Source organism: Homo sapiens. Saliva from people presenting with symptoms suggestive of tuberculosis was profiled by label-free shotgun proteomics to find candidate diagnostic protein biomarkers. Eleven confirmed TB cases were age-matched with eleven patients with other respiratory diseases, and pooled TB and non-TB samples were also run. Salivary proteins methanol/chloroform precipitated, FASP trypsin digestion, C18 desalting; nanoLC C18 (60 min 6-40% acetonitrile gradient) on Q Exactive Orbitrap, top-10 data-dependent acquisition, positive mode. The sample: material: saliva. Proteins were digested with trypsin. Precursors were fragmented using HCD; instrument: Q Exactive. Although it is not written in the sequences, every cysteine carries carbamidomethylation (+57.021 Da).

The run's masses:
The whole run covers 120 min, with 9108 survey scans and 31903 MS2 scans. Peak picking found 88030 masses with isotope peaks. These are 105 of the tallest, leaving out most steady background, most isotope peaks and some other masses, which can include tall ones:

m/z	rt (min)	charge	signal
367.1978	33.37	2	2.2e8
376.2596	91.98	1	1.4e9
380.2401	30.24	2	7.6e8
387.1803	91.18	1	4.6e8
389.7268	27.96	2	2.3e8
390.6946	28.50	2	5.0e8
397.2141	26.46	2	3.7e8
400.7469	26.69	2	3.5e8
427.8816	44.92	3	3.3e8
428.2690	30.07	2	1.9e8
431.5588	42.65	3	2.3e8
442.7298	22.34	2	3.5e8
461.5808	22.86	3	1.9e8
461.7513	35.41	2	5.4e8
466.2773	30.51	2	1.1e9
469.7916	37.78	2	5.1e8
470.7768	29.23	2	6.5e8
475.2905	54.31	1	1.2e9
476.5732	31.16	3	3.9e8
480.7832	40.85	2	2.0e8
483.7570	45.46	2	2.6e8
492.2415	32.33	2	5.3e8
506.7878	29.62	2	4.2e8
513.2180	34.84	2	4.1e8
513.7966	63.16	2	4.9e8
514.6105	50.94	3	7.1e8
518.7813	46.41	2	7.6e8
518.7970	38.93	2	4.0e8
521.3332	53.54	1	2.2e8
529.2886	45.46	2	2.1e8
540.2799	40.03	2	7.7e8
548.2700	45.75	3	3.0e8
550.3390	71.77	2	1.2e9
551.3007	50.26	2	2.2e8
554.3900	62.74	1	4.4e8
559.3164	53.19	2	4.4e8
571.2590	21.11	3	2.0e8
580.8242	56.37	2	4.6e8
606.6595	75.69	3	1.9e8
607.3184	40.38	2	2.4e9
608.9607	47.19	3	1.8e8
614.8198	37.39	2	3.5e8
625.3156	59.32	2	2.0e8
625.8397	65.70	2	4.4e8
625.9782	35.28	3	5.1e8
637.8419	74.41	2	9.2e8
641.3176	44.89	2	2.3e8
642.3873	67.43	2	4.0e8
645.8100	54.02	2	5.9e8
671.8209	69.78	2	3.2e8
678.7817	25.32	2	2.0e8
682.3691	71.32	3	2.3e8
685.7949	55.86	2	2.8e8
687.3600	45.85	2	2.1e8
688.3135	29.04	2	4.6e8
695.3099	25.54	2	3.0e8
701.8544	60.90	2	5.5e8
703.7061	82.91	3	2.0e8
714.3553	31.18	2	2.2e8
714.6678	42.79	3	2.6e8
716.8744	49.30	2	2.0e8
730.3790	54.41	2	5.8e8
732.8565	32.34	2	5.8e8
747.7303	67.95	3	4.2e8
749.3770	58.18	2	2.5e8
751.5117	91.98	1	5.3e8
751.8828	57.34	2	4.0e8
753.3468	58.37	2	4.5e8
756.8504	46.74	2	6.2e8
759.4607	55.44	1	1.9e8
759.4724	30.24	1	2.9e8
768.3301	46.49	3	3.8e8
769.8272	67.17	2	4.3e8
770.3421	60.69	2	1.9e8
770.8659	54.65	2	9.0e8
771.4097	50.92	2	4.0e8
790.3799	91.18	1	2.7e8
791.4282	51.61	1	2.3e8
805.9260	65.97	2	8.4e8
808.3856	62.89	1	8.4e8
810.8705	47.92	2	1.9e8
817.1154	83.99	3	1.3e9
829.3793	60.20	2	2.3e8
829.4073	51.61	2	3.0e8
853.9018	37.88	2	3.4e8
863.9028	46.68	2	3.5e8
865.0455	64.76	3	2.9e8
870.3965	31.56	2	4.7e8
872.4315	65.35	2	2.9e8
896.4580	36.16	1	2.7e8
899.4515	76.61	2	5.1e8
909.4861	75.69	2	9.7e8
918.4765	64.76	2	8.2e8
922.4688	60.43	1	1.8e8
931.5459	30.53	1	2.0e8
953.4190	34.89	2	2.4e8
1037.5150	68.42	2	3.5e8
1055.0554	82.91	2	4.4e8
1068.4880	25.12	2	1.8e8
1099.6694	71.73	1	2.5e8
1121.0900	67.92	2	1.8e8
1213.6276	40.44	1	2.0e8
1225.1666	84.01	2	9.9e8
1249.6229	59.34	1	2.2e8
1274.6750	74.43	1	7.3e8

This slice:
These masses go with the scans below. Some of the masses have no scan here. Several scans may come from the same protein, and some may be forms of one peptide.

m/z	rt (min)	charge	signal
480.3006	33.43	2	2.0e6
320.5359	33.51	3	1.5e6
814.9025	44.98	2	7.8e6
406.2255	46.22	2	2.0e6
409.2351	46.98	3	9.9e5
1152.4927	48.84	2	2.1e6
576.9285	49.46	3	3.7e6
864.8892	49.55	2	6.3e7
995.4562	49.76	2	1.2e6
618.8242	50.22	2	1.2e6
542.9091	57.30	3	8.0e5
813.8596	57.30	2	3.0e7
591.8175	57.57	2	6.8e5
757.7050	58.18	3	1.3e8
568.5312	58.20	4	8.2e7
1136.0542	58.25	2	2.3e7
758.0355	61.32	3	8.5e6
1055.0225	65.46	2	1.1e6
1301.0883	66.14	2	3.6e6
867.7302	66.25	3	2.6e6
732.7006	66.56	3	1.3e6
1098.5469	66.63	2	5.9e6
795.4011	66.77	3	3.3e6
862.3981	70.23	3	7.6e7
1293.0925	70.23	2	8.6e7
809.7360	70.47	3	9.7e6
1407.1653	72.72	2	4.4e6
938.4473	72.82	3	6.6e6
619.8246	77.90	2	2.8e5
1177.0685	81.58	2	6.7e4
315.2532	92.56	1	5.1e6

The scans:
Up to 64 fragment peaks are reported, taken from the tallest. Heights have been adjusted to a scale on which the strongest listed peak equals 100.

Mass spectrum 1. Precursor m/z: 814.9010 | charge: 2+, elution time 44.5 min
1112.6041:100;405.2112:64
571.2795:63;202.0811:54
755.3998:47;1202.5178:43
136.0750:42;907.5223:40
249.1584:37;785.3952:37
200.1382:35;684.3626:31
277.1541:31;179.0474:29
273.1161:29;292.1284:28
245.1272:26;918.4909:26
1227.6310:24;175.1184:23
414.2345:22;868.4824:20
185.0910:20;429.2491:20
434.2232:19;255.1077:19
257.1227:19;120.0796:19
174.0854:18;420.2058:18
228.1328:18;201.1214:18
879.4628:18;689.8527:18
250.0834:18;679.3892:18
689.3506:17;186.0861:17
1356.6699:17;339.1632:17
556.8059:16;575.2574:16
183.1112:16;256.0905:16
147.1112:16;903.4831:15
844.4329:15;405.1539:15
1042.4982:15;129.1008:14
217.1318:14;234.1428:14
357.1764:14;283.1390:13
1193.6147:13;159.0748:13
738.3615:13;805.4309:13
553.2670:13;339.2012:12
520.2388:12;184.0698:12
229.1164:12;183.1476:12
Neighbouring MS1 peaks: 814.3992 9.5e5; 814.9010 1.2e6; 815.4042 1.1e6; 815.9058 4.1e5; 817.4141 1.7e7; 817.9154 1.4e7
Assignments: 147.1112 is y1 +K; 234.1428 is y2 +S; 434.2232 is y4 +AE; 571.2795 is y5 +H; 684.3626 is y6 +I; 755.3998 is y7 +A; 868.4824 is y8 +I; 1112.6041 is y10 +PF; 556.8059 is y10 2+; 1227.6310 is y11 +D; 1356.6699 is y12 +E; 202.0811 is b2 +NS; 273.1161 is b3 +A; 129.1008 is y1-H2O; 553.2670 is y5-H2O; 184.0698 is b2-H2O; 255.1077 is b3-H2O; 256.0905 is b3-NH3; 174.0854 is a2; 429.2491 is PFIA internal; 679.3892 is PFIAIH internal; 120.0796 is imm(F)
Peptide candidates:
1. NSAEDPFIAIHAESK: very strong, 99%
Source protein: Alpha-amylase 1A (AMY1A, P0DUB6) (or a close relative)

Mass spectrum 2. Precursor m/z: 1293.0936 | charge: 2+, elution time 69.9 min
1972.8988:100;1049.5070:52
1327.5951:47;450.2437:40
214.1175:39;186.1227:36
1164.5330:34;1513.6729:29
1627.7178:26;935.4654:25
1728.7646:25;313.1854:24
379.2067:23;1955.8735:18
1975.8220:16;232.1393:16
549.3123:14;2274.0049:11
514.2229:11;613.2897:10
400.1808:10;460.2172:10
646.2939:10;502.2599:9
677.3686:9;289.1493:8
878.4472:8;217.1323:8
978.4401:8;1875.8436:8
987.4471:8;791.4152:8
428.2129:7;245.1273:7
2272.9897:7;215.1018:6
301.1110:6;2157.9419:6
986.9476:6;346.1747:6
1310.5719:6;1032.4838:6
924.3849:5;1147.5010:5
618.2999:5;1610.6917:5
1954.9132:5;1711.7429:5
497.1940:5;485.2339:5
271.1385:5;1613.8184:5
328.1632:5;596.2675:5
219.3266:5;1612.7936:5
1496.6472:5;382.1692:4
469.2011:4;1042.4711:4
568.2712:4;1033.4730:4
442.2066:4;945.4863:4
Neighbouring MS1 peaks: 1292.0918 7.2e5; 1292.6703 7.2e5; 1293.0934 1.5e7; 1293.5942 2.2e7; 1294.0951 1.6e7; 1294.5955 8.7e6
Assignments: 232.1393 is y2 +GR; 379.2067 is y3 +F; 450.2437 is y4 +A; 549.3123 is y5 +V; 677.3686 is y6 +Q; 791.4152 is y7 +N; 878.4472 is y8 +S; 935.4654 is y9 +G; 1049.5070 is y10 +N; 1164.5330 is y11 +D; 1327.5951 is y12 +Y; 1513.6729 is y13 +W; 1627.7178 is y14 +N; 1728.7646 is y15 +T; 1875.8436 is y16 +F; 1972.8988 is y17 +P; 986.9476 is y17 2+; 2272.9897 is y20 +DGQ; 214.1175 is b2 +NV; 313.1854 is b3 +V; 428.2129 is b4 +D; 485.2339 is b5 +G; 613.2897 is b6 +Q; 1032.4838 is y10-NH3; 1147.5010 is y11-NH3; 1310.5719 is y12-NH3; 1496.6472 is y13-NH3; 1610.6917 is y14-NH3; 1711.7429 is y15-NH3; 1955.8735 is y17-NH3; 978.4401 is y17-NH3 2+; 1042.4711 is y18-NH3 2+; 596.2675 is b6-NH3; 186.1227 is a2; 215.1018 is VD internal; 217.1323 is PF-CO internal; 245.1273 is PF internal; 301.1110 is DGQ internal; 328.1632 is PFT-H2O internal; 346.1747 is PFT internal; 400.1808 is VDGQ internal; 460.2172 is PFTN internal; 646.2939 is PFTNW internal; 987.4471 is y17 2+ isotope; 2274.0049 is y20 isotope
Peptide candidates:
1. NVVDGQPFTNWYDNGSNQVAFGR: very strong, 99%
Source protein: Alpha-amylase 1A (AMY1A, P0DUB6) (or a close relative)

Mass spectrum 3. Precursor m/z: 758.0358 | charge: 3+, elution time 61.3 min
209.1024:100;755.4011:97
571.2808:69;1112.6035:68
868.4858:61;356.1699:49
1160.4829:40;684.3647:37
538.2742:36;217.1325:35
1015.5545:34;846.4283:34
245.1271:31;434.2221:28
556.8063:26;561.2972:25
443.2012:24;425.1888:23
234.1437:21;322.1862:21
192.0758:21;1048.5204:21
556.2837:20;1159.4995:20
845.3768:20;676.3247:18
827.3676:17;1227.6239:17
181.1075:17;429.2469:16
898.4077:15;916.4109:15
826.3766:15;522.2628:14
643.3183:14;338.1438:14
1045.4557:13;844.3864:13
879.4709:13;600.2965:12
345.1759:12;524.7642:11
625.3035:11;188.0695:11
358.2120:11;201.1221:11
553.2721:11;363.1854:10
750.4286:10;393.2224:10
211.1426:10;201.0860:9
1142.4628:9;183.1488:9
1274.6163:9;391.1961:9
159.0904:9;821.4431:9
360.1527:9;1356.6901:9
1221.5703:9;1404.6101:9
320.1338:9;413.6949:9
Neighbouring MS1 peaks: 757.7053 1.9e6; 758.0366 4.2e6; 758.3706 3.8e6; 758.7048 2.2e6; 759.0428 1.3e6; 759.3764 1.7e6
Against scan 1, this peptide measures about 643.30 Da heavier. The peaks in common include that scan's y4, y5, y6, y7, y8, y10, y10 2+ and y11. Shifted by that mass: that scan's b2 to 845.3768 (b8 here), b3 to 916.4109 (b9 here).
Assignments: 234.1437 is y2 +SK; 363.1854 is y3 +E; 434.2221 is y4 +A; 571.2808 is y5 +H; 684.3647 is y6 +I; 755.4011 is y7 +A; 868.4858 is y8 +I; 1015.5545 is y9 +F; 1112.6035 is y10 +P; 556.8063 is y10 2+; 1227.6239 is y11 +D; 209.1024 is b2 +AH; 356.1699 is b3 +F; 443.2012 is b4 +S; 556.2837 is b5 +I; 643.3183 is b6 +S; 845.3768 is b8 +N(+0.98)S; 916.4109 is b9 +A; 1045.4557 is b10 +E; 1160.4829 is b11 +D; 1404.6101 is b13 +PF; 345.1759 is y3-H2O; 553.2721 is y5-H2O; 425.1888 is b4-H2O; 538.2742 is b5-H2O; 625.3035 is b6-H2O; 827.3676 is b8-H2O; 898.4077 is b9-H2O; 1142.4628 is b11-H2O; 181.1075 is a2; 201.0860 is AE internal; 201.1221 is SI internal; 217.1325 is PF-CO internal; 245.1271 is PF internal; 320.1338 is HAE-H2O internal; 322.1862 is AIH internal; 338.1438 is HAE internal; 358.2120 is PFI internal; 360.1527 is DPF internal; 393.2224 is AIHA internal; 429.2469 is PFIA internal
Peptide candidates:
1. AHFSISN(+0.98)SAEDPFIAIHAESK: strong, 85%
Source protein: Alpha-amylase 1A (AMY1A, P0DUB6) (or a close relative)

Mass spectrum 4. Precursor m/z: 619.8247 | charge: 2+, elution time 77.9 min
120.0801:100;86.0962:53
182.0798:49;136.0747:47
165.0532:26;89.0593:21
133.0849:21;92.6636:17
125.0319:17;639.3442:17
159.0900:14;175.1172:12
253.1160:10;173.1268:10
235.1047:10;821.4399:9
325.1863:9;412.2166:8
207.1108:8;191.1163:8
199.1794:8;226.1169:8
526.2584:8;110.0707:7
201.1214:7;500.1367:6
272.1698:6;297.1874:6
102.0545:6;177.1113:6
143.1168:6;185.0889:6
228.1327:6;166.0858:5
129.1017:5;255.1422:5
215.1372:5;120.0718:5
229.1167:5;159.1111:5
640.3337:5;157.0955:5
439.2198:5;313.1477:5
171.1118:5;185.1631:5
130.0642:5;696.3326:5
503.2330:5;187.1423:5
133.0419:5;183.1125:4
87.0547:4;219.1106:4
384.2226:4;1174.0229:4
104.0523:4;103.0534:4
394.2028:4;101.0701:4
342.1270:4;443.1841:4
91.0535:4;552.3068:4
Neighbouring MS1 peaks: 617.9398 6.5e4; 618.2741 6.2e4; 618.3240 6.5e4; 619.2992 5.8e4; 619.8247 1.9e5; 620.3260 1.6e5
Assignments: 182.0798 is y1 +Y; 253.1160 is y2 +A; 185.0889 is b2 +SP; 313.1477 is b4 +AG; 412.2166 is b5 +V; 526.2584 is b6 +N; 639.3442 is b7 +L; 235.1047 is y2-H2O; 394.2028 is b5-H2O; 821.4399 is b9-H2O; 157.0955 is a2; 228.1327 is a3; 384.2226 is a5; 173.1268 is LS-CO internal; 183.1125 is LS-H2O internal; 191.1163 is FA-CO internal; 201.1214 is LS internal; 219.1106 is FA internal; 226.1169 is PAG internal; 325.1863 is PAGV internal; 552.3068 is PAGVNL internal; 86.0962 is imm(L/I); 87.0547 is imm(N); 120.0801 is imm(F); 136.0747 is imm(Y)
Peptide candidates:
1. SPAGVNLLSFAY: very strong, 99%
Source protein: Prominin-1 (PROM1, O43490)

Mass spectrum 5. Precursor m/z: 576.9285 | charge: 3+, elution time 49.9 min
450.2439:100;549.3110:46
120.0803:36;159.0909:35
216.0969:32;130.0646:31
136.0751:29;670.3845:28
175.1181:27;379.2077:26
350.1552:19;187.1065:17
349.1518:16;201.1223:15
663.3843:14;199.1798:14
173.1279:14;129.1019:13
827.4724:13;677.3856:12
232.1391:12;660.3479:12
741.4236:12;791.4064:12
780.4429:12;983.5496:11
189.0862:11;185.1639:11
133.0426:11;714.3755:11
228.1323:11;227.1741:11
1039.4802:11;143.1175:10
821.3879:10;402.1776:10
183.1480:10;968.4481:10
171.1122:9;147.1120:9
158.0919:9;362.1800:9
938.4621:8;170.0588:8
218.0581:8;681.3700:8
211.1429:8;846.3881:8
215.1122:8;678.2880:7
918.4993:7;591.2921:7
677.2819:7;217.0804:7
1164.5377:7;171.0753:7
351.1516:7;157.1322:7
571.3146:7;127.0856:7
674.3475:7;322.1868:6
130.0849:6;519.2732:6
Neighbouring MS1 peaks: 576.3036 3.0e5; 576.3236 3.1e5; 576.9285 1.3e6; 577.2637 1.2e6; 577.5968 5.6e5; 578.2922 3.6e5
Against scan 2, this peptide measures about 856.41 Da lighter. The peaks in common include that scan's y2, y3, y4, y5, y7 and y11.
Assignments: 175.1181 is y1 +R; 232.1391 is y2 +G; 379.2077 is y3 +F; 450.2439 is y4 +A; 549.3110 is y5 +V; 791.4064 is y7 +NQ; 1164.5377 is y11; 216.0969 is b2 +TN; 402.1776 is b3 +W; 158.0919 is y1-NH3; 215.1122 is y2-NH3; 362.1800 is y3-NH3; 660.3479 is y6-NH3; 143.1175 is VA-CO internal; 171.1122 is VA internal; 228.1323 is QV internal; 120.0803 is imm(F); 136.0751 is imm(Y); 159.0909 is imm(W)
Peptide candidates:
1. TNWYDNGSNQVAFGR: very strong, 99%
Source protein: Alpha-amylase 1A (AMY1A, P0DUB6) (or a close relative)

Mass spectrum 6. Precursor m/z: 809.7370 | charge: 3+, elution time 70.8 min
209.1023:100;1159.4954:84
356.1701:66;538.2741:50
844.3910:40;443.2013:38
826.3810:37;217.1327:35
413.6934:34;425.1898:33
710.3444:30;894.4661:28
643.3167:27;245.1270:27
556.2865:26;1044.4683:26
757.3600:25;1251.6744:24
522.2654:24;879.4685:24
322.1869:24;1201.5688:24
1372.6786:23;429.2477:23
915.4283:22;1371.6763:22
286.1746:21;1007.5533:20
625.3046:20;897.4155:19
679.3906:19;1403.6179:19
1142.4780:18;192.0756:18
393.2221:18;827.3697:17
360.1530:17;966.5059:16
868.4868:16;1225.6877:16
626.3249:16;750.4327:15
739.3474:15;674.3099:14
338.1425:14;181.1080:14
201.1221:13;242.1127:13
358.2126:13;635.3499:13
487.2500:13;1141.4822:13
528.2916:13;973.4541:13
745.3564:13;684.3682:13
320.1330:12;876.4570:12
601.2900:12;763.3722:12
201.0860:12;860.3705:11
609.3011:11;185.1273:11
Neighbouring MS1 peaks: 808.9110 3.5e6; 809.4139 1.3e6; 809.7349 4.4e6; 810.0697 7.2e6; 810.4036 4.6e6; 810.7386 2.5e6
Assignments: none made
Peptide candidates: none found

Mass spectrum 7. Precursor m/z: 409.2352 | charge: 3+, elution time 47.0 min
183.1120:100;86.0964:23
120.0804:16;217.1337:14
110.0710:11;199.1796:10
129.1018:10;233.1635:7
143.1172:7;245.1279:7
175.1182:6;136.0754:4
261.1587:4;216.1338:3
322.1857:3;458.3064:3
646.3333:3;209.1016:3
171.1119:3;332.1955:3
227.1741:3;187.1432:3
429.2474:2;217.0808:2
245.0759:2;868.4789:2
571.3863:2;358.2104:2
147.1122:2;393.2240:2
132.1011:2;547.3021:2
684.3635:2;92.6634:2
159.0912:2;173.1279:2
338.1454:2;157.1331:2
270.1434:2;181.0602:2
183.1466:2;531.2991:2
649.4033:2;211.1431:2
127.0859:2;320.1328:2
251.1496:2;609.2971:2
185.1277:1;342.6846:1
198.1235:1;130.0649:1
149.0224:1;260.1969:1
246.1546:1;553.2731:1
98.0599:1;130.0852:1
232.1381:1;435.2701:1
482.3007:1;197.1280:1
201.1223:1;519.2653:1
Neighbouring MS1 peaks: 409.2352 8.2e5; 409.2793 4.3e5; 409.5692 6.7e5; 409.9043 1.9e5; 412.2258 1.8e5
Assignments: 132.1011 is y1 +L; 260.1969 is y2 +K; 547.3021 is y5 +AES; 684.3635 is y6 +H; 342.6846 is y6 2+; 868.4789 is y8 +AI; 245.1279 is b2 +PF; 358.2104 is b3 +I; 429.2474 is b4 +A; 217.1337 is a2; 320.1328 is HAE-H2O internal; 322.1857 is AIH internal; 332.1955 is FIA internal; 338.1454 is HAE internal; 393.2240 is AIHA internal; 435.2701 is IAIH internal; 86.0964 is imm(L/I); 110.0710 is imm(H); 120.0804 is imm(F)
Peptide candidates:
1. PFIAIHAESKL: strong, 85%
Source protein: Alpha-amylase 1A (AMY1A, P0DUB6) (or a close relative)

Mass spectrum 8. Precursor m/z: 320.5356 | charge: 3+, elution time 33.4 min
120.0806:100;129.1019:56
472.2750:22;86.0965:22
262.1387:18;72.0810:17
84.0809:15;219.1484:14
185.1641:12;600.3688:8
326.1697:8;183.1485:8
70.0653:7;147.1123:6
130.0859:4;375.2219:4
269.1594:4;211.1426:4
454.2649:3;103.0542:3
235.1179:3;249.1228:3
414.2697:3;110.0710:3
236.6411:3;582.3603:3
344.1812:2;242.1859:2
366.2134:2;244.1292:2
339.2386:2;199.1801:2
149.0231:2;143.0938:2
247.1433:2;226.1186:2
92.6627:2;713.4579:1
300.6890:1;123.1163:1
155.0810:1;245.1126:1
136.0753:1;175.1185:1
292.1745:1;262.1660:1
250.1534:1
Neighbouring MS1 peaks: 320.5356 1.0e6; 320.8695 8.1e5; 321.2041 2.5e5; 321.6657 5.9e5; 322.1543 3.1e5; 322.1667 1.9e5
Assignments: 147.1123 is y1 +K; 262.1387 is y2 +D; 375.2219 is y3 +I; 472.2750 is y4 +P; 236.6411 is y4 2+; 600.3688 is y5 +K; 300.6890 is y5 2+; 713.4579 is y6 +I; 247.1433 is b2 +FV; 129.1019 is y1-H2O; 130.0859 is y1-NH3; 244.1292 is y2-H2O; 245.1126 is y2-NH3; 454.2649 is y4-H2O; 582.3603 is y5-H2O; 292.1745 is y5-NH3 2+; 219.1484 is a2; 183.1485 is PI-CO internal; 211.1426 is PI internal; 242.1859 is IK internal; 326.1697 is PID internal; 339.2386 is IKP internal; 70.0653 is imm(P); 72.0810 is imm(V); 84.0809 is imm(K-NH3); 86.0965 is imm(L/I); 120.0806 is imm(F)
Peptide candidates:
1. FVIKPIDK: very strong, 99%
Source protein: Moesin (MSN, P26038) (or a close relative)

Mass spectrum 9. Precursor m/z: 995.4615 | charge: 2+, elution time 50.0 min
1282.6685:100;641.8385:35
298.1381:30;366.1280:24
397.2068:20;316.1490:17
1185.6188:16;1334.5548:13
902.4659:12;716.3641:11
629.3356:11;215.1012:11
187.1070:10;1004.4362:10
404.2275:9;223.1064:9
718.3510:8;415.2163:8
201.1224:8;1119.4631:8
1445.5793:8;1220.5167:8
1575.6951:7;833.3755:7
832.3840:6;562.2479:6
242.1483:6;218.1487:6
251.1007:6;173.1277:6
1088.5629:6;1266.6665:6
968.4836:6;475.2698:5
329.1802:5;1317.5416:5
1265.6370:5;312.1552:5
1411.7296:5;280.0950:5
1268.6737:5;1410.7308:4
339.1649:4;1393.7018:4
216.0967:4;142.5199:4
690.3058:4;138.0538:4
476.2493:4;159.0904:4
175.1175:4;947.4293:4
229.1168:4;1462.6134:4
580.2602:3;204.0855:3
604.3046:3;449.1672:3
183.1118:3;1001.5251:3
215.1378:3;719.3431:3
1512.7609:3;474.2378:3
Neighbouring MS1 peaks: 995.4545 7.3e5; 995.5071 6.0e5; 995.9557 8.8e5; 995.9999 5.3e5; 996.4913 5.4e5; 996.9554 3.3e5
Assignments: 218.1487 is y2 +AK; 404.2275 is y3 +W; 475.2698 is y4 +A; 604.3046 is y5 +E; 718.3510 is y6 +N; 833.3755 is y7 +N(+0.98); 1004.4362 is y9 +GN; 1119.4631 is y10 +D; 1220.5167 is y11 +T; 1334.5548 is y12 +N; 1462.6134 is y13 +Q; 1575.6951 is y14 +L; 215.1012 is b2 +DV; 316.1490 is b3 +T; 415.2163 is b4 +V; 201.1224 is y2-NH3; 1317.5416 is y12-NH3; 1445.5793 is y13-NH3; 298.1381 is b3-H2O; 397.2068 is b4-H2O; 187.1070 is a2; 159.0904 is imm(W)
Peptide candidates:
1. DVTVLQNTDGNN(+0.98)NEAWAK: weak, 60%
2. DVTVLQNTDGN(+0.98)NNEAWAK: very weak, 25%
3. DVTVLQNTDGNNN(+0.98)EAWAK: very weak, 10%
Source protein: Lactotransferrin (LTF, P02788)

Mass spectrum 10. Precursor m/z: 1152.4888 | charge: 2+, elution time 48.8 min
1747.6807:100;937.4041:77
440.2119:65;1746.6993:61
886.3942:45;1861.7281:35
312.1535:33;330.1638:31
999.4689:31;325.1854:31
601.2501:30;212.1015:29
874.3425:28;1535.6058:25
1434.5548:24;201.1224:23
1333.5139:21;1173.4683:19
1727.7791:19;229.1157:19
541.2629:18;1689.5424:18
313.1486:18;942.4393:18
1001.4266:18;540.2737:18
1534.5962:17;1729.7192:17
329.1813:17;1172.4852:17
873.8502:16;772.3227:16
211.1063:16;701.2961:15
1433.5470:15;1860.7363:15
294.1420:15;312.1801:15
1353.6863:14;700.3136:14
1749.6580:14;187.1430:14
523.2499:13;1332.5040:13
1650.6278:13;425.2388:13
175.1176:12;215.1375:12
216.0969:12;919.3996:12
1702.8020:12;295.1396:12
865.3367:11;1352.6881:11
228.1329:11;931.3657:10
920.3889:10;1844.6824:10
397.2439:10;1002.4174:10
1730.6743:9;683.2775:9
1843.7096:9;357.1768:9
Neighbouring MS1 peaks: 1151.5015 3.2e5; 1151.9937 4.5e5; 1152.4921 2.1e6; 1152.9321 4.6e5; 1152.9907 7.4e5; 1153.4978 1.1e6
Assignments: 175.1176 is y1 +R; 312.1801 is y2 +H; 601.2501 is y4 +CE; 700.3136 is y5 +V; 886.3942 is y6 +W; 1001.4266 is y7 +D; 1173.4683 is y9 +GN(+0.98); 1333.5139 is y10 +C; 1434.5548 is y11 +T; 1535.6058 is y12 +T; 1650.6278 is y13 +D; 1747.6807 is y14 +P; 874.3425 is y14 2+; 1861.7281 is y15 +N; 931.3657 is y15 2+; 229.1157 is b2 +EV; 330.1638 is b3 +T; 1730.6743 is y14-NH3; 865.3367 is y14-H2O 2+; 1843.7096 is y15-H2O; 1844.6824 is y15-NH3; 211.1063 is b2-H2O; 312.1535 is b3-H2O; 425.2388 is b4-H2O; 540.2737 is b5-NH3; 201.1224 is a2; 187.1430 is TI-CO internal; 212.1015 is NP internal; 215.1375 is TI internal; 228.1329 is IN internal; 325.1854 is INP internal; 329.1813 is TIN internal; 440.2119 is INPD internal
Peptide candidates:
1. EVTINPDTTCGN(+0.98)DWVCEHR: strong, 95%
Source protein: Alpha-amylase 1A (AMY1A, P0DUB6) (or a close relative)

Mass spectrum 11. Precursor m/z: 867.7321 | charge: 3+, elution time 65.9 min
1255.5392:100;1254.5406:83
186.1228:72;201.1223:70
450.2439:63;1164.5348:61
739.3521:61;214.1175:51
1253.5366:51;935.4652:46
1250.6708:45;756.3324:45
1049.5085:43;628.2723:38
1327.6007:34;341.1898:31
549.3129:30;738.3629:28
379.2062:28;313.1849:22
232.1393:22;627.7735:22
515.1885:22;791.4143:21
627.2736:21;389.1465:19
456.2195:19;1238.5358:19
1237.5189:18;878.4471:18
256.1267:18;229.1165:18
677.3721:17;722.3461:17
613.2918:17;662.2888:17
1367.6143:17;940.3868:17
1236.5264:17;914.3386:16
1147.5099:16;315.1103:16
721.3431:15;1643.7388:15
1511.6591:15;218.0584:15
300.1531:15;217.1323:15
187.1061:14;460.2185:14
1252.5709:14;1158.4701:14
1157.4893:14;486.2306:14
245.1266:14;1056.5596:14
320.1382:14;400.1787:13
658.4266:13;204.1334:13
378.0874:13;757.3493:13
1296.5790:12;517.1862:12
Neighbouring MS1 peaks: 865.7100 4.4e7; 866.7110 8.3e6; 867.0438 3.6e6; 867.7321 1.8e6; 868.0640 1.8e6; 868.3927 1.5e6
Compared with scan 2, the neutral mass is about 16.00 Da heavier. Shared peaks include that scan's y5, y6, y7, y8, y9, y10, y11 and y12.
Assignments: 232.1393 is y2 +GR; 379.2062 is y3 +F; 450.2439 is y4 +A; 549.3129 is y5 +V; 677.3721 is y6 +Q; 791.4143 is y7 +N; 878.4471 is y8 +S; 935.4652 is y9 +G; 1049.5085 is y10 +N; 1164.5348 is y11 +D; 1327.6007 is y12 +Y; 214.1175 is b2 +NV; 313.1849 is b3 +V; 613.2918 is b6 +DGQ; 1147.5099 is y11-NH3; 1511.6591 is y13-H2O; 756.3324 is y13-H2O 2+; 186.1228 is a2; 400.1787 is VDGQ internal; 460.2185 is PFTN internal; 662.2888 is PFTNW(+15.99) internal
Peptide candidates:
1. NVVDGQPFTNW(+15.99)YDNGSNQVAFGR: moderate, 65%
2. NVVDGQP(+15.99)FTNWYDNGSNQVAFGR: very weak, 5%
Source protein: Alpha-amylase 1A (AMY1A, P0DUB6) (or a close relative), if the peptide is right

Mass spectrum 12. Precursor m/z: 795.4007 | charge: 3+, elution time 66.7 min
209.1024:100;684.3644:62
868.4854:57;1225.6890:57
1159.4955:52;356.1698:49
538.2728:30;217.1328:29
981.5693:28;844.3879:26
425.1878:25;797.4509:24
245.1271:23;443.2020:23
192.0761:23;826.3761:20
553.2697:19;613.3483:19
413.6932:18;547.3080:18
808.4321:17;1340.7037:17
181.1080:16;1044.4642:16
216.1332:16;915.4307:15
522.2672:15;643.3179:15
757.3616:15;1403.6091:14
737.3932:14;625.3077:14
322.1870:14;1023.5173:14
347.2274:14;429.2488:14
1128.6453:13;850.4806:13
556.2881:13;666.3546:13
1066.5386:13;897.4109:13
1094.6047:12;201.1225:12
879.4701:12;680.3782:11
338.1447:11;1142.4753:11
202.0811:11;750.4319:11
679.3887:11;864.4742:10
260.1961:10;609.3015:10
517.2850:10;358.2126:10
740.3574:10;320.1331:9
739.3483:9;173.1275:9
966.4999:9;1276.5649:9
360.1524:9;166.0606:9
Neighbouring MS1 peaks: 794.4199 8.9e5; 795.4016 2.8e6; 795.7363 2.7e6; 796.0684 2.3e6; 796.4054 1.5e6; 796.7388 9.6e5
Relative to scan 7, the neutral mass is about 1158.50 Da heavier. Recurring here: scan 7's y2, y5, y6 and y8. Shifted by that mass: scan 7's b2 to 1403.6091 (b13 here).
Assignments: 260.1961 is y2 +KL; 347.2274 is y3 +S; 547.3080 is y5 +AE; 684.3644 is y6 +H; 797.4509 is y7 +I; 868.4854 is y8 +A; 981.5693 is y9 +I; 1128.6453 is y10 +F; 1225.6890 is y11 +P; 613.3483 is y11 2+; 1340.7037 is y12 +D; 209.1024 is b2 +AH; 356.1698 is b3 +F; 443.2020 is b4 +S; 556.2881 is b5 +I; 643.3179 is b6 +S; 757.3616 is b7 +N; 844.3879 is b8 +S; 915.4307 is b9 +A; 1044.4642 is b10 +E; 1159.4955 is b11 +D; 1403.6091 is b13 +PF; 666.3546 is y6-H2O; 850.4806 is y8-H2O; 425.1878 is b4-H2O; 538.2728 is b5-H2O; 625.3077 is b6-H2O; 739.3483 is b7-H2O; 826.3761 is b8-H2O; 413.6932 is b8-H2O 2+; 897.4109 is b9-H2O; 1142.4753 is b11-NH3; 181.1080 is a2; 173.1275 is SI-CO internal; 201.1225 is SI internal; 202.0811 is SN internal; 216.1332 is SK internal; 217.1328 is PF-CO internal; 245.1271 is PF internal; 320.1331 is HAE-H2O internal; 322.1870 is AIH internal; 338.1447 is HAE internal; 358.2126 is PFI internal; 360.1524 is DPF internal; 429.2488 is PFIA internal; 679.3887 is PFIAIH internal
Peptide candidates:
1. AHFSISNSAEDPFIAIHAESKL: very strong, 99%
Source protein: Alpha-amylase 1A (AMY1A, P0DUB6) (or a close relative)

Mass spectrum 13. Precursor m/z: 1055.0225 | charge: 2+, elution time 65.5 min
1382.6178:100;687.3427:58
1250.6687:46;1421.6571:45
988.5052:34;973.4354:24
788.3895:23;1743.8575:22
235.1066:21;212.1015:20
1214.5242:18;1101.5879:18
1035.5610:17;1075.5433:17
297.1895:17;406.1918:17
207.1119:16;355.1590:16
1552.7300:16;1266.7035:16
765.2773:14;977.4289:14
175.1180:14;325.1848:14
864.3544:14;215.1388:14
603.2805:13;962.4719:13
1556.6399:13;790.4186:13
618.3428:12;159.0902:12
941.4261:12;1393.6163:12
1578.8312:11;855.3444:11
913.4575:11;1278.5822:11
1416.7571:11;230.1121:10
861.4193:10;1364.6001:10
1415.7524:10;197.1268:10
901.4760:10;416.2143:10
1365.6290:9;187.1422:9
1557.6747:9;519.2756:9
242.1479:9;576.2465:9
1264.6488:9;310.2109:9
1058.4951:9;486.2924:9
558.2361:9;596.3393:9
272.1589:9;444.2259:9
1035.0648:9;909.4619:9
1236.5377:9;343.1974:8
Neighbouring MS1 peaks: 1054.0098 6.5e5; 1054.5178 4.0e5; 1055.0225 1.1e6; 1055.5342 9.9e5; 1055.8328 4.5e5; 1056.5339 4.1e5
Assignments: 406.1918 is y4; 519.2756 is y5 +I; 618.3428 is y6 +V; 1214.5242 is y11; 1382.6178 is y13 +PA; 1552.7300 is y15 +GL; 215.1388 is b2 +LT; 1364.6001 is y13-H2O; 197.1268 is b2-H2O; 310.2109 is b3-H2O; 596.3393 is b6-H2O; 187.1422 is a2; 212.1015 is AGT-H2O internal; 230.1121 is AGT internal; 272.1589 is TGL internal; 325.1848 is TLQ-H2O internal; 343.1974 is TLQ internal
Peptide candidates:
1. LTLQTGLPAGTYCDVISGDK: strong, 90%
Source protein: Alpha-amylase 1A (AMY1A, P0DUB6) (or a close relative)

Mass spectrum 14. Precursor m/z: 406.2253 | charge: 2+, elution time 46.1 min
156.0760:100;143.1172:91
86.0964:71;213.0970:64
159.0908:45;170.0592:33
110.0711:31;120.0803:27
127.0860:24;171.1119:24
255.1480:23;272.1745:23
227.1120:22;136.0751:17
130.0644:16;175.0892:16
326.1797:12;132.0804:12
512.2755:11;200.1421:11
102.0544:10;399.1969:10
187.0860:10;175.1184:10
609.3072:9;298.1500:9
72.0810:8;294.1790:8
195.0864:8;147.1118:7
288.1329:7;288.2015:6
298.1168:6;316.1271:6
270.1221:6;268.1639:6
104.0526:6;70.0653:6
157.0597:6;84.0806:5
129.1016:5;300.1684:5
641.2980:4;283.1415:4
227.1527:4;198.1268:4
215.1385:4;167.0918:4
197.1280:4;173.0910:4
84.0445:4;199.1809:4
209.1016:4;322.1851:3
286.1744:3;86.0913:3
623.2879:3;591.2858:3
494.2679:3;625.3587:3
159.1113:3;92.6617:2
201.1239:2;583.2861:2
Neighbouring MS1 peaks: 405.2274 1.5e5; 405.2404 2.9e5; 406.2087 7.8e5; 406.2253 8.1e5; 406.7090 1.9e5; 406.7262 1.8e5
Assignments: 156.0760 is y1 +H; 227.1120 is y2 +A; 298.1500 is y3 +A; 399.1969 is y4 +T; 512.2755 is y5 +L; 625.3587 is y6 +I; 300.1684 is b2 +WI; 209.1016 is y2-H2O; 494.2679 is y5-H2O; 272.1745 is a2; 268.1639 is LTA-H2O internal; 286.1744 is LTA internal; 86.0964 is imm(L/I); 110.0711 is imm(H); 159.0908 is imm(W)
Peptide candidates:
1. WILTAAH: strong, 85%
2. WLLTAAH: very weak, 15%
Source protein: Transmembrane protease serine 11D (TMPRSS11D, O60235) (or a close relative)

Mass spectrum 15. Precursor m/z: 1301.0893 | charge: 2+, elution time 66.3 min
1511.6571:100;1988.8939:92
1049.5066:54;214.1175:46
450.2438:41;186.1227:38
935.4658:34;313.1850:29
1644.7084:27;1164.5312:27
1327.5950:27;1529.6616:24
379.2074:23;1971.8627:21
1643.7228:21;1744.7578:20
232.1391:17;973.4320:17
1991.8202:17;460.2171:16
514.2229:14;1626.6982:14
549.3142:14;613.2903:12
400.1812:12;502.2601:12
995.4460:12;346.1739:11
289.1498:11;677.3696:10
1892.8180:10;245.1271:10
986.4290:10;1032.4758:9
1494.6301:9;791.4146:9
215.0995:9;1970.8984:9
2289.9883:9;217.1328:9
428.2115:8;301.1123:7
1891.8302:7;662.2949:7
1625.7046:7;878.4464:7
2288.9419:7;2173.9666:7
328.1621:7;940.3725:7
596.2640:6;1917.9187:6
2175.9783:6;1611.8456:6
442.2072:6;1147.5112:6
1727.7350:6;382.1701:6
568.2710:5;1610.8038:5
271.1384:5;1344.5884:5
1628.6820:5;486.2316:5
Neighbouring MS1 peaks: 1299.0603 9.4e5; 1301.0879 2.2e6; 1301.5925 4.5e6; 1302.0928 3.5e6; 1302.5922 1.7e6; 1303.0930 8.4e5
Against scan 2, the neutral mass is about 15.99 Da heavier. Recurring here: that scan's y5, y6, y7, y8, y9, y10, y11 and y12. Shifted by that mass: scan 2's y13 to 1529.6616, y14 to 1643.7228, y15 to 1744.7578, y16 to 1891.8302, y17 to 1988.8939.
Assignments: 232.1391 is y2 +GR; 379.2074 is y3 +F; 450.2438 is y4 +A; 549.3142 is y5 +V; 677.3696 is y6 +Q; 791.4146 is y7 +N; 878.4464 is y8 +S; 935.4658 is y9 +G; 1049.5066 is y10 +N; 1164.5312 is y11 +D; 1327.5950 is y12 +Y; 1529.6616 is y13 +W(+15.99); 1643.7228 is y14 +N; 1744.7578 is y15 +T; 1891.8302 is y16 +F; 1988.8939 is y17 +P; 2173.9666 is y19 +GQ; 214.1175 is b2 +NV; 313.1850 is b3 +V; 428.2115 is b4 +D; 613.2903 is b6 +GQ; 1032.4758 is y10-NH3; 1147.5112 is y11-NH3; 1511.6571 is y13-H2O; 1625.7046 is y14-H2O; 1626.6982 is y14-NH3; 1727.7350 is y15-NH3; 1971.8627 is y17-NH3; 986.4290 is y17-NH3 2+; 596.2640 is b6-NH3; 186.1227 is a2; 215.0995 is VD internal; 217.1328 is PF-CO internal; 245.1271 is PF internal; 301.1123 is DGQ internal; 328.1621 is PFT-H2O internal; 346.1739 is PFT internal; 400.1812 is VDGQ internal; 460.2171 is PFTN internal; 662.2949 is PFTNW(+15.99) internal; 1892.8180 is y16 isotope
Peptide candidates:
1. NVVDGQPFTNW(+15.99)YDNGSNQVAFGR: strong, 90%
Source protein: Alpha-amylase 1A (AMY1A, P0DUB6) (or a close relative)

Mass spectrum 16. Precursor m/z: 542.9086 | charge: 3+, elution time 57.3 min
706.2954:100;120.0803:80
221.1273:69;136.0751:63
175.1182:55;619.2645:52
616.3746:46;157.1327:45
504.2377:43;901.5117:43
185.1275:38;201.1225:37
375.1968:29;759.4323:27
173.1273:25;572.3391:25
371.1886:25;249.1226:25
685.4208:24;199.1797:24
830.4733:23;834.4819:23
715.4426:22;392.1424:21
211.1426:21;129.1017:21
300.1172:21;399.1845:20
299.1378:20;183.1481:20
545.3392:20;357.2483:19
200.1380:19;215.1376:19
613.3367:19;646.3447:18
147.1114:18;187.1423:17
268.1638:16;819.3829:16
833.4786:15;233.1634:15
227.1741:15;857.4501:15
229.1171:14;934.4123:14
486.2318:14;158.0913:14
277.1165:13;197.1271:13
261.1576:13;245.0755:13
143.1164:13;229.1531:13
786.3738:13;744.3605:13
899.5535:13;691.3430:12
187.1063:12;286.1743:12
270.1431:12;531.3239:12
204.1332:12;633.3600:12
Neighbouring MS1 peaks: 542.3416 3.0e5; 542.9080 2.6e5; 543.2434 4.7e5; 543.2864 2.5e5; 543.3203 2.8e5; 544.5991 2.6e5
Assignments: 175.1182 is y1 +R; 375.1968 is y3 +AE; 504.2377 is y4 +E; 619.2645 is y5 +D; 706.2954 is y6 +S; 819.3829 is y7 +L; 934.4123 is y8 +D; 158.0913 is y1-NH3; 486.2318 is y4-H2O; 300.1172 is b3-H2O; 399.1845 is b4-H2O; 392.1424 is FED internal; 120.0803 is imm(F)
Peptide candidates:
1. ESTVFEDLSDEAER: very strong, 99%
Source protein: Lactotransferrin (LTF, P02788)

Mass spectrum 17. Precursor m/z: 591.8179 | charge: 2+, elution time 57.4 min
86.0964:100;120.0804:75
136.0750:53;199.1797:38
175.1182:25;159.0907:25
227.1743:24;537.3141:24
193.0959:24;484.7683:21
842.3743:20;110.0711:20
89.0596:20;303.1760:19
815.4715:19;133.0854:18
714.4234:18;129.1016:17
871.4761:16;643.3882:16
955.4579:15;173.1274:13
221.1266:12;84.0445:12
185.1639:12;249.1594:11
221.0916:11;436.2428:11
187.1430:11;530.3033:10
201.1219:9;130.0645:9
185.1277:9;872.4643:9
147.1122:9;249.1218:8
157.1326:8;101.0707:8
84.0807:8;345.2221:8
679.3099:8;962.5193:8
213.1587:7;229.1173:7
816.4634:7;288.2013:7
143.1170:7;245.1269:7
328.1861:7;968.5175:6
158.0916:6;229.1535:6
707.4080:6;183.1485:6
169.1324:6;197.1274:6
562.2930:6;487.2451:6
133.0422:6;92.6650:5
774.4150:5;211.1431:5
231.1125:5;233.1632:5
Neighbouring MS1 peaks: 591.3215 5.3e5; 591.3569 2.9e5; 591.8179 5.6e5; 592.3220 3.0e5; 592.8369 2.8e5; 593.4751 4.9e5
Assignments: 175.1182 is y1 +R; 288.2013 is y2 +L; 530.3033 is y4 +QN; 643.3882 is y5 +I; 714.4234 is y6 +A; 815.4715 is y7 +T; 221.0916 is b2 +GY; 158.0916 is y1-NH3; 193.0959 is a2; 84.0445 is imm(Q-NH3); 86.0964 is imm(L/I); 101.0707 is imm(Q); 120.0804 is imm(F); 136.0750 is imm(Y)
Peptide candidates:
1. GYFTAIQNLR: strong, 95%
Source protein: Lactotransferrin (LTF, P02788)

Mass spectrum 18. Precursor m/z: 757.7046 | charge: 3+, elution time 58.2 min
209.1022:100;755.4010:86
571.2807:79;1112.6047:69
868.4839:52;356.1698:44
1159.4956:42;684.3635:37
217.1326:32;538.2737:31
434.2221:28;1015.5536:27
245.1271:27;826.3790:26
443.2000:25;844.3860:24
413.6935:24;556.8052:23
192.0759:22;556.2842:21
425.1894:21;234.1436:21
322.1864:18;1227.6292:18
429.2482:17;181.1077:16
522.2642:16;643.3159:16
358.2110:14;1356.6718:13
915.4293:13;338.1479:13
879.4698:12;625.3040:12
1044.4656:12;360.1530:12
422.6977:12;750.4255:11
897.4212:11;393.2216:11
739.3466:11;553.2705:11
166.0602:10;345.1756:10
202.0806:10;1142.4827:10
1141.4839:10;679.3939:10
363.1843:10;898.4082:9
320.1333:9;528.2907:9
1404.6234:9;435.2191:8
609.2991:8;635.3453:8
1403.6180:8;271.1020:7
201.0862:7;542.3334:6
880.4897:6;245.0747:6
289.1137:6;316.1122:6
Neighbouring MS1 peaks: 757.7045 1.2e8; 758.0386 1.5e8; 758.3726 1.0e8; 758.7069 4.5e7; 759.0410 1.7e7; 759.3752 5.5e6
Compared with scan 3, the neutral mass is about 0.99 Da lighter. Shared peaks include scan 3's y5, y6, y7, y8, y9, y10, y10 2+ and y11. Shifted by that mass: scan 3's b8 to 844.3860, b9 to 915.4293, b10 to 1044.4656, b11 to 1159.4956, b13 to 1403.6180.
Assignments: 234.1436 is y2 +SK; 363.1843 is y3 +E; 434.2221 is y4 +A; 571.2807 is y5 +H; 684.3635 is y6 +I; 755.4010 is y7 +A; 868.4839 is y8 +I; 1015.5536 is y9 +F; 1112.6047 is y10 +P; 556.8052 is y10 2+; 1227.6292 is y11 +D; 1356.6718 is y12 +E; 209.1022 is b2 +AH; 356.1698 is b3 +F; 443.2000 is b4 +S; 556.2842 is b5 +I; 643.3159 is b6 +S; 844.3860 is b8 +NS; 422.6977 is b8 2+; 915.4293 is b9 +A; 1044.4656 is b10 +E; 1159.4956 is b11 +D; 1403.6180 is b13 +PF; 345.1756 is y3-H2O; 553.2705 is y5-H2O; 425.1894 is b4-H2O; 538.2737 is b5-H2O; 625.3040 is b6-H2O; 739.3466 is b7-H2O; 826.3790 is b8-H2O; 413.6935 is b8-H2O 2+; 897.4212 is b9-H2O; 898.4082 is b9-NH3; 1141.4839 is b11-H2O; 181.1077 is a2; 528.2907 is a5; 201.0862 is AE internal; 202.0806 is SN internal; 217.1326 is PF-CO internal; 245.0747 is ED internal; 245.1271 is PF internal; 271.1020 is SNS-H2O internal; 289.1137 is SNS internal; 316.1122 is AED internal; 322.1864 is AIH internal; 358.2110 is PFI internal; 360.1530 is DPF internal; 393.2216 is AIHA internal; 429.2482 is PFIA internal; 435.2191 is FSIS internal; 542.3334 is PFIAI internal; 679.3939 is PFIAIH internal; 1142.4827 is b11-H2O isotope; 1404.6234 is b13 isotope
Peptide candidates:
1. AHFSISNSAEDPFIAIHAESK: very strong, 99%
Source protein: Alpha-amylase 1A (AMY1A, P0DUB6) (or a close relative)

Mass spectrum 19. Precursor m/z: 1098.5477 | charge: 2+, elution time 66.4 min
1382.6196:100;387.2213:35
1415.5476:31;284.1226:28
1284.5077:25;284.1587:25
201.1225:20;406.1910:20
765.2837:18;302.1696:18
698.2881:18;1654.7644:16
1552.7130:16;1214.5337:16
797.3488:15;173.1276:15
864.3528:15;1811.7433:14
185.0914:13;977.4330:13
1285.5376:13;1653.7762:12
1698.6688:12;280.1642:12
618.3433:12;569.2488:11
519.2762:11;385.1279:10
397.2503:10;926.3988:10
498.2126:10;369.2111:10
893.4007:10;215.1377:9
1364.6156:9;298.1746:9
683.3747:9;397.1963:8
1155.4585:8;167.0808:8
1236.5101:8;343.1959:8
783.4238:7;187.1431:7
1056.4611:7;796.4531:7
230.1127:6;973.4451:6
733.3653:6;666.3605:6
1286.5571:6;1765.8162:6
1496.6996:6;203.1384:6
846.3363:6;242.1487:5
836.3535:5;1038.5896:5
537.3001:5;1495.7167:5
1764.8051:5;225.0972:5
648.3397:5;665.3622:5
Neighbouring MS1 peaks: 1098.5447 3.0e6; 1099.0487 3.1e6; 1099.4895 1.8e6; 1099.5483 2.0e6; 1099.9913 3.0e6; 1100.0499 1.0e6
Against scan 13, this peptide measures about 87.05 Da heavier. The peaks in common include that scan's y4, y5, y6, y11, y13 and y15.
Assignments: 406.1910 is y4; 519.2762 is y5 +I; 618.3433 is y6 +V; 733.3653 is y7 +D; 893.4007 is y8 +C; 1056.4611 is y9 +Y; 1214.5337 is y11 +GT; 1382.6196 is y13 +PA; 1495.7167 is y14 +L; 1552.7130 is y15 +G; 1653.7762 is y16 +T; 201.1225 is b2 +SL; 302.1696 is b3 +T; 1364.6156 is y13-H2O; 1764.8051 is y17-NH3; 284.1587 is b3-H2O; 683.3747 is b7-H2O; 796.4531 is b8-H2O; 173.1276 is a2; 187.1431 is LT-CO internal; 215.1377 is LT internal; 230.1127 is QT internal; 242.1487 is LQ internal; 343.1959 is TLQ internal; 369.2111 is TGLP internal; 1765.8162 is y17-NH3 isotope
Peptide candidates:
1. SLTLQTGLPAGTYCDVISGDK: very strong, 99%
Source protein: Alpha-amylase 1A (AMY1A, P0DUB6) (or a close relative)

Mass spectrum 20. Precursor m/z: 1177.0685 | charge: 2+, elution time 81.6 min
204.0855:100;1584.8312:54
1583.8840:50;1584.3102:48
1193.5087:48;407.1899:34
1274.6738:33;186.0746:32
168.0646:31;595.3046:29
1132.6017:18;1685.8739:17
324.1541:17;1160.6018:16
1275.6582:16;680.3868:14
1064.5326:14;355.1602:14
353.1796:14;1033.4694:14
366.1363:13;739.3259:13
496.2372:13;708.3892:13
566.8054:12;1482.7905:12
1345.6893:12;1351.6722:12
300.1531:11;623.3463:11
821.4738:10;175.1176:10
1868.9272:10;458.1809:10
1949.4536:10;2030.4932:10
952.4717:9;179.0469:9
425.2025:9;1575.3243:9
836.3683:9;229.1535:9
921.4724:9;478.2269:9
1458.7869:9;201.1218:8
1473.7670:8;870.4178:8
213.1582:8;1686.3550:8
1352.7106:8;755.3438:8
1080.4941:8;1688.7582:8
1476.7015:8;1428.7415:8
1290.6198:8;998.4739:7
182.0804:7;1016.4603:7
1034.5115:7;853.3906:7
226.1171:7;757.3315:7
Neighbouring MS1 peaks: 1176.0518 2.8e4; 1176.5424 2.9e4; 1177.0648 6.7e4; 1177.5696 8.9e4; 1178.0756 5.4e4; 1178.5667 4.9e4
Assignments: 182.0804 is y1 +Y; 1160.6018 is y11; 300.1531 is b3 +EGI; 757.3315 is b7; 870.4178 is b8 +I; 1033.4694 is b9 +Y; 1193.5087 is b10 +C; 1688.7582 is b15; 739.3259 is b7-H2O; 853.3906 is b8-NH3; 1016.4603 is b9-NH3
Peptide candidates:
1. EGILNDDIYCPPETAVLLASY: strong, 90%
Source protein: Moesin (MSN, P26038)

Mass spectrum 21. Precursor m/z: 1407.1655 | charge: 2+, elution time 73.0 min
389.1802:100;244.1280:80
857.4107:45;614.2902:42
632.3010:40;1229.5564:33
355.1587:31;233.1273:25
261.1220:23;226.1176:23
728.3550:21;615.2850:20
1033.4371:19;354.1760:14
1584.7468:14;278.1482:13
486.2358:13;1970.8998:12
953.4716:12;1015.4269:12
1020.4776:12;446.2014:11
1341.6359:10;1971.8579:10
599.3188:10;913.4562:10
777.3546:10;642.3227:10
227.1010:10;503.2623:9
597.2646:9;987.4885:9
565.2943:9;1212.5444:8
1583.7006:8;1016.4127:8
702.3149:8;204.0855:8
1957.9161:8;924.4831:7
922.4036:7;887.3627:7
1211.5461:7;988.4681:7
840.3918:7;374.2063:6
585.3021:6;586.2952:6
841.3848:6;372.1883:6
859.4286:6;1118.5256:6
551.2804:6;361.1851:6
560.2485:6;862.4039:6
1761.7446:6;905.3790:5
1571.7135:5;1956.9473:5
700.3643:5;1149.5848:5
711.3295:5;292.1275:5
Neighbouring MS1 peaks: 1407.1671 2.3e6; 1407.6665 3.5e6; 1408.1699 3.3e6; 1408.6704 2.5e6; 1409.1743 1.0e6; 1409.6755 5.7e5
Assignments: 244.1280 is y2 +PQ; 372.1883 is y3 +Q; 632.3010 is y5 +PY; 857.4107 is y7 +PQ; 1020.4776 is y8 +Y; 905.3790 is b8; 1033.4371 is b9 +Q; 1229.5564 is b11 +PV; 1583.7006 is b14 +PEQ; 226.1176 is y2-H2O; 227.1010 is y2-NH3; 354.1760 is y3-H2O; 355.1587 is y3-NH3; 840.3918 is y7-NH3; 1341.6359 is y11-NH3; 887.3627 is b8-H2O; 1015.4269 is b9-H2O; 1016.4127 is b9-NH3; 1211.5461 is b11-H2O; 233.1273 is PY-CO internal; 261.1220 is PY internal; 292.1275 is YQ internal; 374.2063 is PLY internal; 389.1802 is PYQ internal; 446.2014 is GPYQ internal; 486.2358 is PYQP internal; 551.2804 is PVPEQ internal; 565.2943 is PEQPL internal; 585.3021 is PYQPV internal; 599.3188 is PLYPQ internal; 614.2902 is PQPYQ internal; 728.3550 is PEQPLY internal; 1212.5444 is b11-H2O isotope
Peptide candidates:
1. FGYGYGPYQPVPEQPLYPQPYQPQ: strong, 90%
Source protein: Statherin (STATH, P02808)

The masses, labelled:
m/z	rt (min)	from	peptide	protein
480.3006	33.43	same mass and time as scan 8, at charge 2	FVIKPIDK	MSN (or a close relative)
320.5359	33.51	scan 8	FVIKPIDK	MSN (or a close relative)
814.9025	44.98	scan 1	NSAEDPFIAIHAESK	AMY1A (or a close relative)
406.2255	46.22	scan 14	WILTAAH	TMPRSS11D (or a close relative)
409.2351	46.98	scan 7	PFIAIHAESKL	AMY1A (or a close relative)
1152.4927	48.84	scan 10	EVTINPDTTCGN(+0.98)DWVCEHR	AMY1A (or a close relative)
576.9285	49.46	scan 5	TNWYDNGSNQVAFGR	AMY1A (or a close relative)
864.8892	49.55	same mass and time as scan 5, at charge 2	TNWYDNGSNQVAFGR	AMY1A (or a close relative)
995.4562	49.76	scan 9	DVTVLQNTDGNN(+0.98)NEAWAK (site uncertain)	LTF
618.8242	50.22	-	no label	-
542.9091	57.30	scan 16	ESTVFEDLSDEAER	LTF
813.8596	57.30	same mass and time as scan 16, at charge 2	ESTVFEDLSDEAER	LTF
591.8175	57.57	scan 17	GYFTAIQNLR	LTF
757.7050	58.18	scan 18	AHFSISNSAEDPFIAIHAESK	AMY1A (or a close relative)
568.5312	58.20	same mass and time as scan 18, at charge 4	AHFSISNSAEDPFIAIHAESK	AMY1A (or a close relative)
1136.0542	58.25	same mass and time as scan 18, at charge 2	AHFSISNSAEDPFIAIHAESK	AMY1A (or a close relative)
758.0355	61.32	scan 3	AHFSISN(+0.98)SAEDPFIAIHAESK	AMY1A (or a close relative)
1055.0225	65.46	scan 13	LTLQTGLPAGTYCDVISGDK	AMY1A (or a close relative)
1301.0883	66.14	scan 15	NVVDGQPFTNW(+15.99)YDNGSNQVAFGR	AMY1A (or a close relative)
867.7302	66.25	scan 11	NVVDGQPFTNW(+15.99)YDNGSNQVAFGR (uncertain)	AMY1A (or a close relative), if the peptide is right
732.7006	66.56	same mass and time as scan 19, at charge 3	SLTLQTGLPAGTYCDVISGDK	AMY1A (or a close relative)
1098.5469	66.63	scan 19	SLTLQTGLPAGTYCDVISGDK	AMY1A (or a close relative)
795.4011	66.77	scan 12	AHFSISNSAEDPFIAIHAESKL	AMY1A (or a close relative)
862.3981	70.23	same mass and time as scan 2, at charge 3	NVVDGQPFTNWYDNGSNQVAFGR	AMY1A (or a close relative)
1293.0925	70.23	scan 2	NVVDGQPFTNWYDNGSNQVAFGR	AMY1A (or a close relative)
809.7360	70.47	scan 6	no label	-
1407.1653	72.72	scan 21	FGYGYGPYQPVPEQPLYPQPYQPQ	STATH
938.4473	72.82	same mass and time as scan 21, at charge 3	FGYGYGPYQPVPEQPLYPQPYQPQ	STATH
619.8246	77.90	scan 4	SPAGVNLLSFAY	PROM1
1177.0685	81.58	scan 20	EGILNDDIYCPPETAVLLASY	MSN
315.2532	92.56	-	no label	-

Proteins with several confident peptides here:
- Scans 1, 2, 3, 5, 7, 10, 12, 13, 15, 18 and 19: 9 peptides of Alpha-amylase 1A (AMY1A, P0DUB6). These scans cover residues 384-402, 414-436, 452-472 and 490-511 of its 511 residues. Each could also come from a close relative. Scan 11 may belong here too.
- Scans 8 and 20: 2 peptides of Moesin (MSN, P26038). These scans cover residues 108-128 and 255-262 of its 577 residues. 1 of the peptides could also come from a close relative.
- Scans 9, 16 and 17: 3 peptides of Lactotransferrin (LTF, P02788). These scans cover residues 230-243, 342-351 and 566-583 of its 710 residues.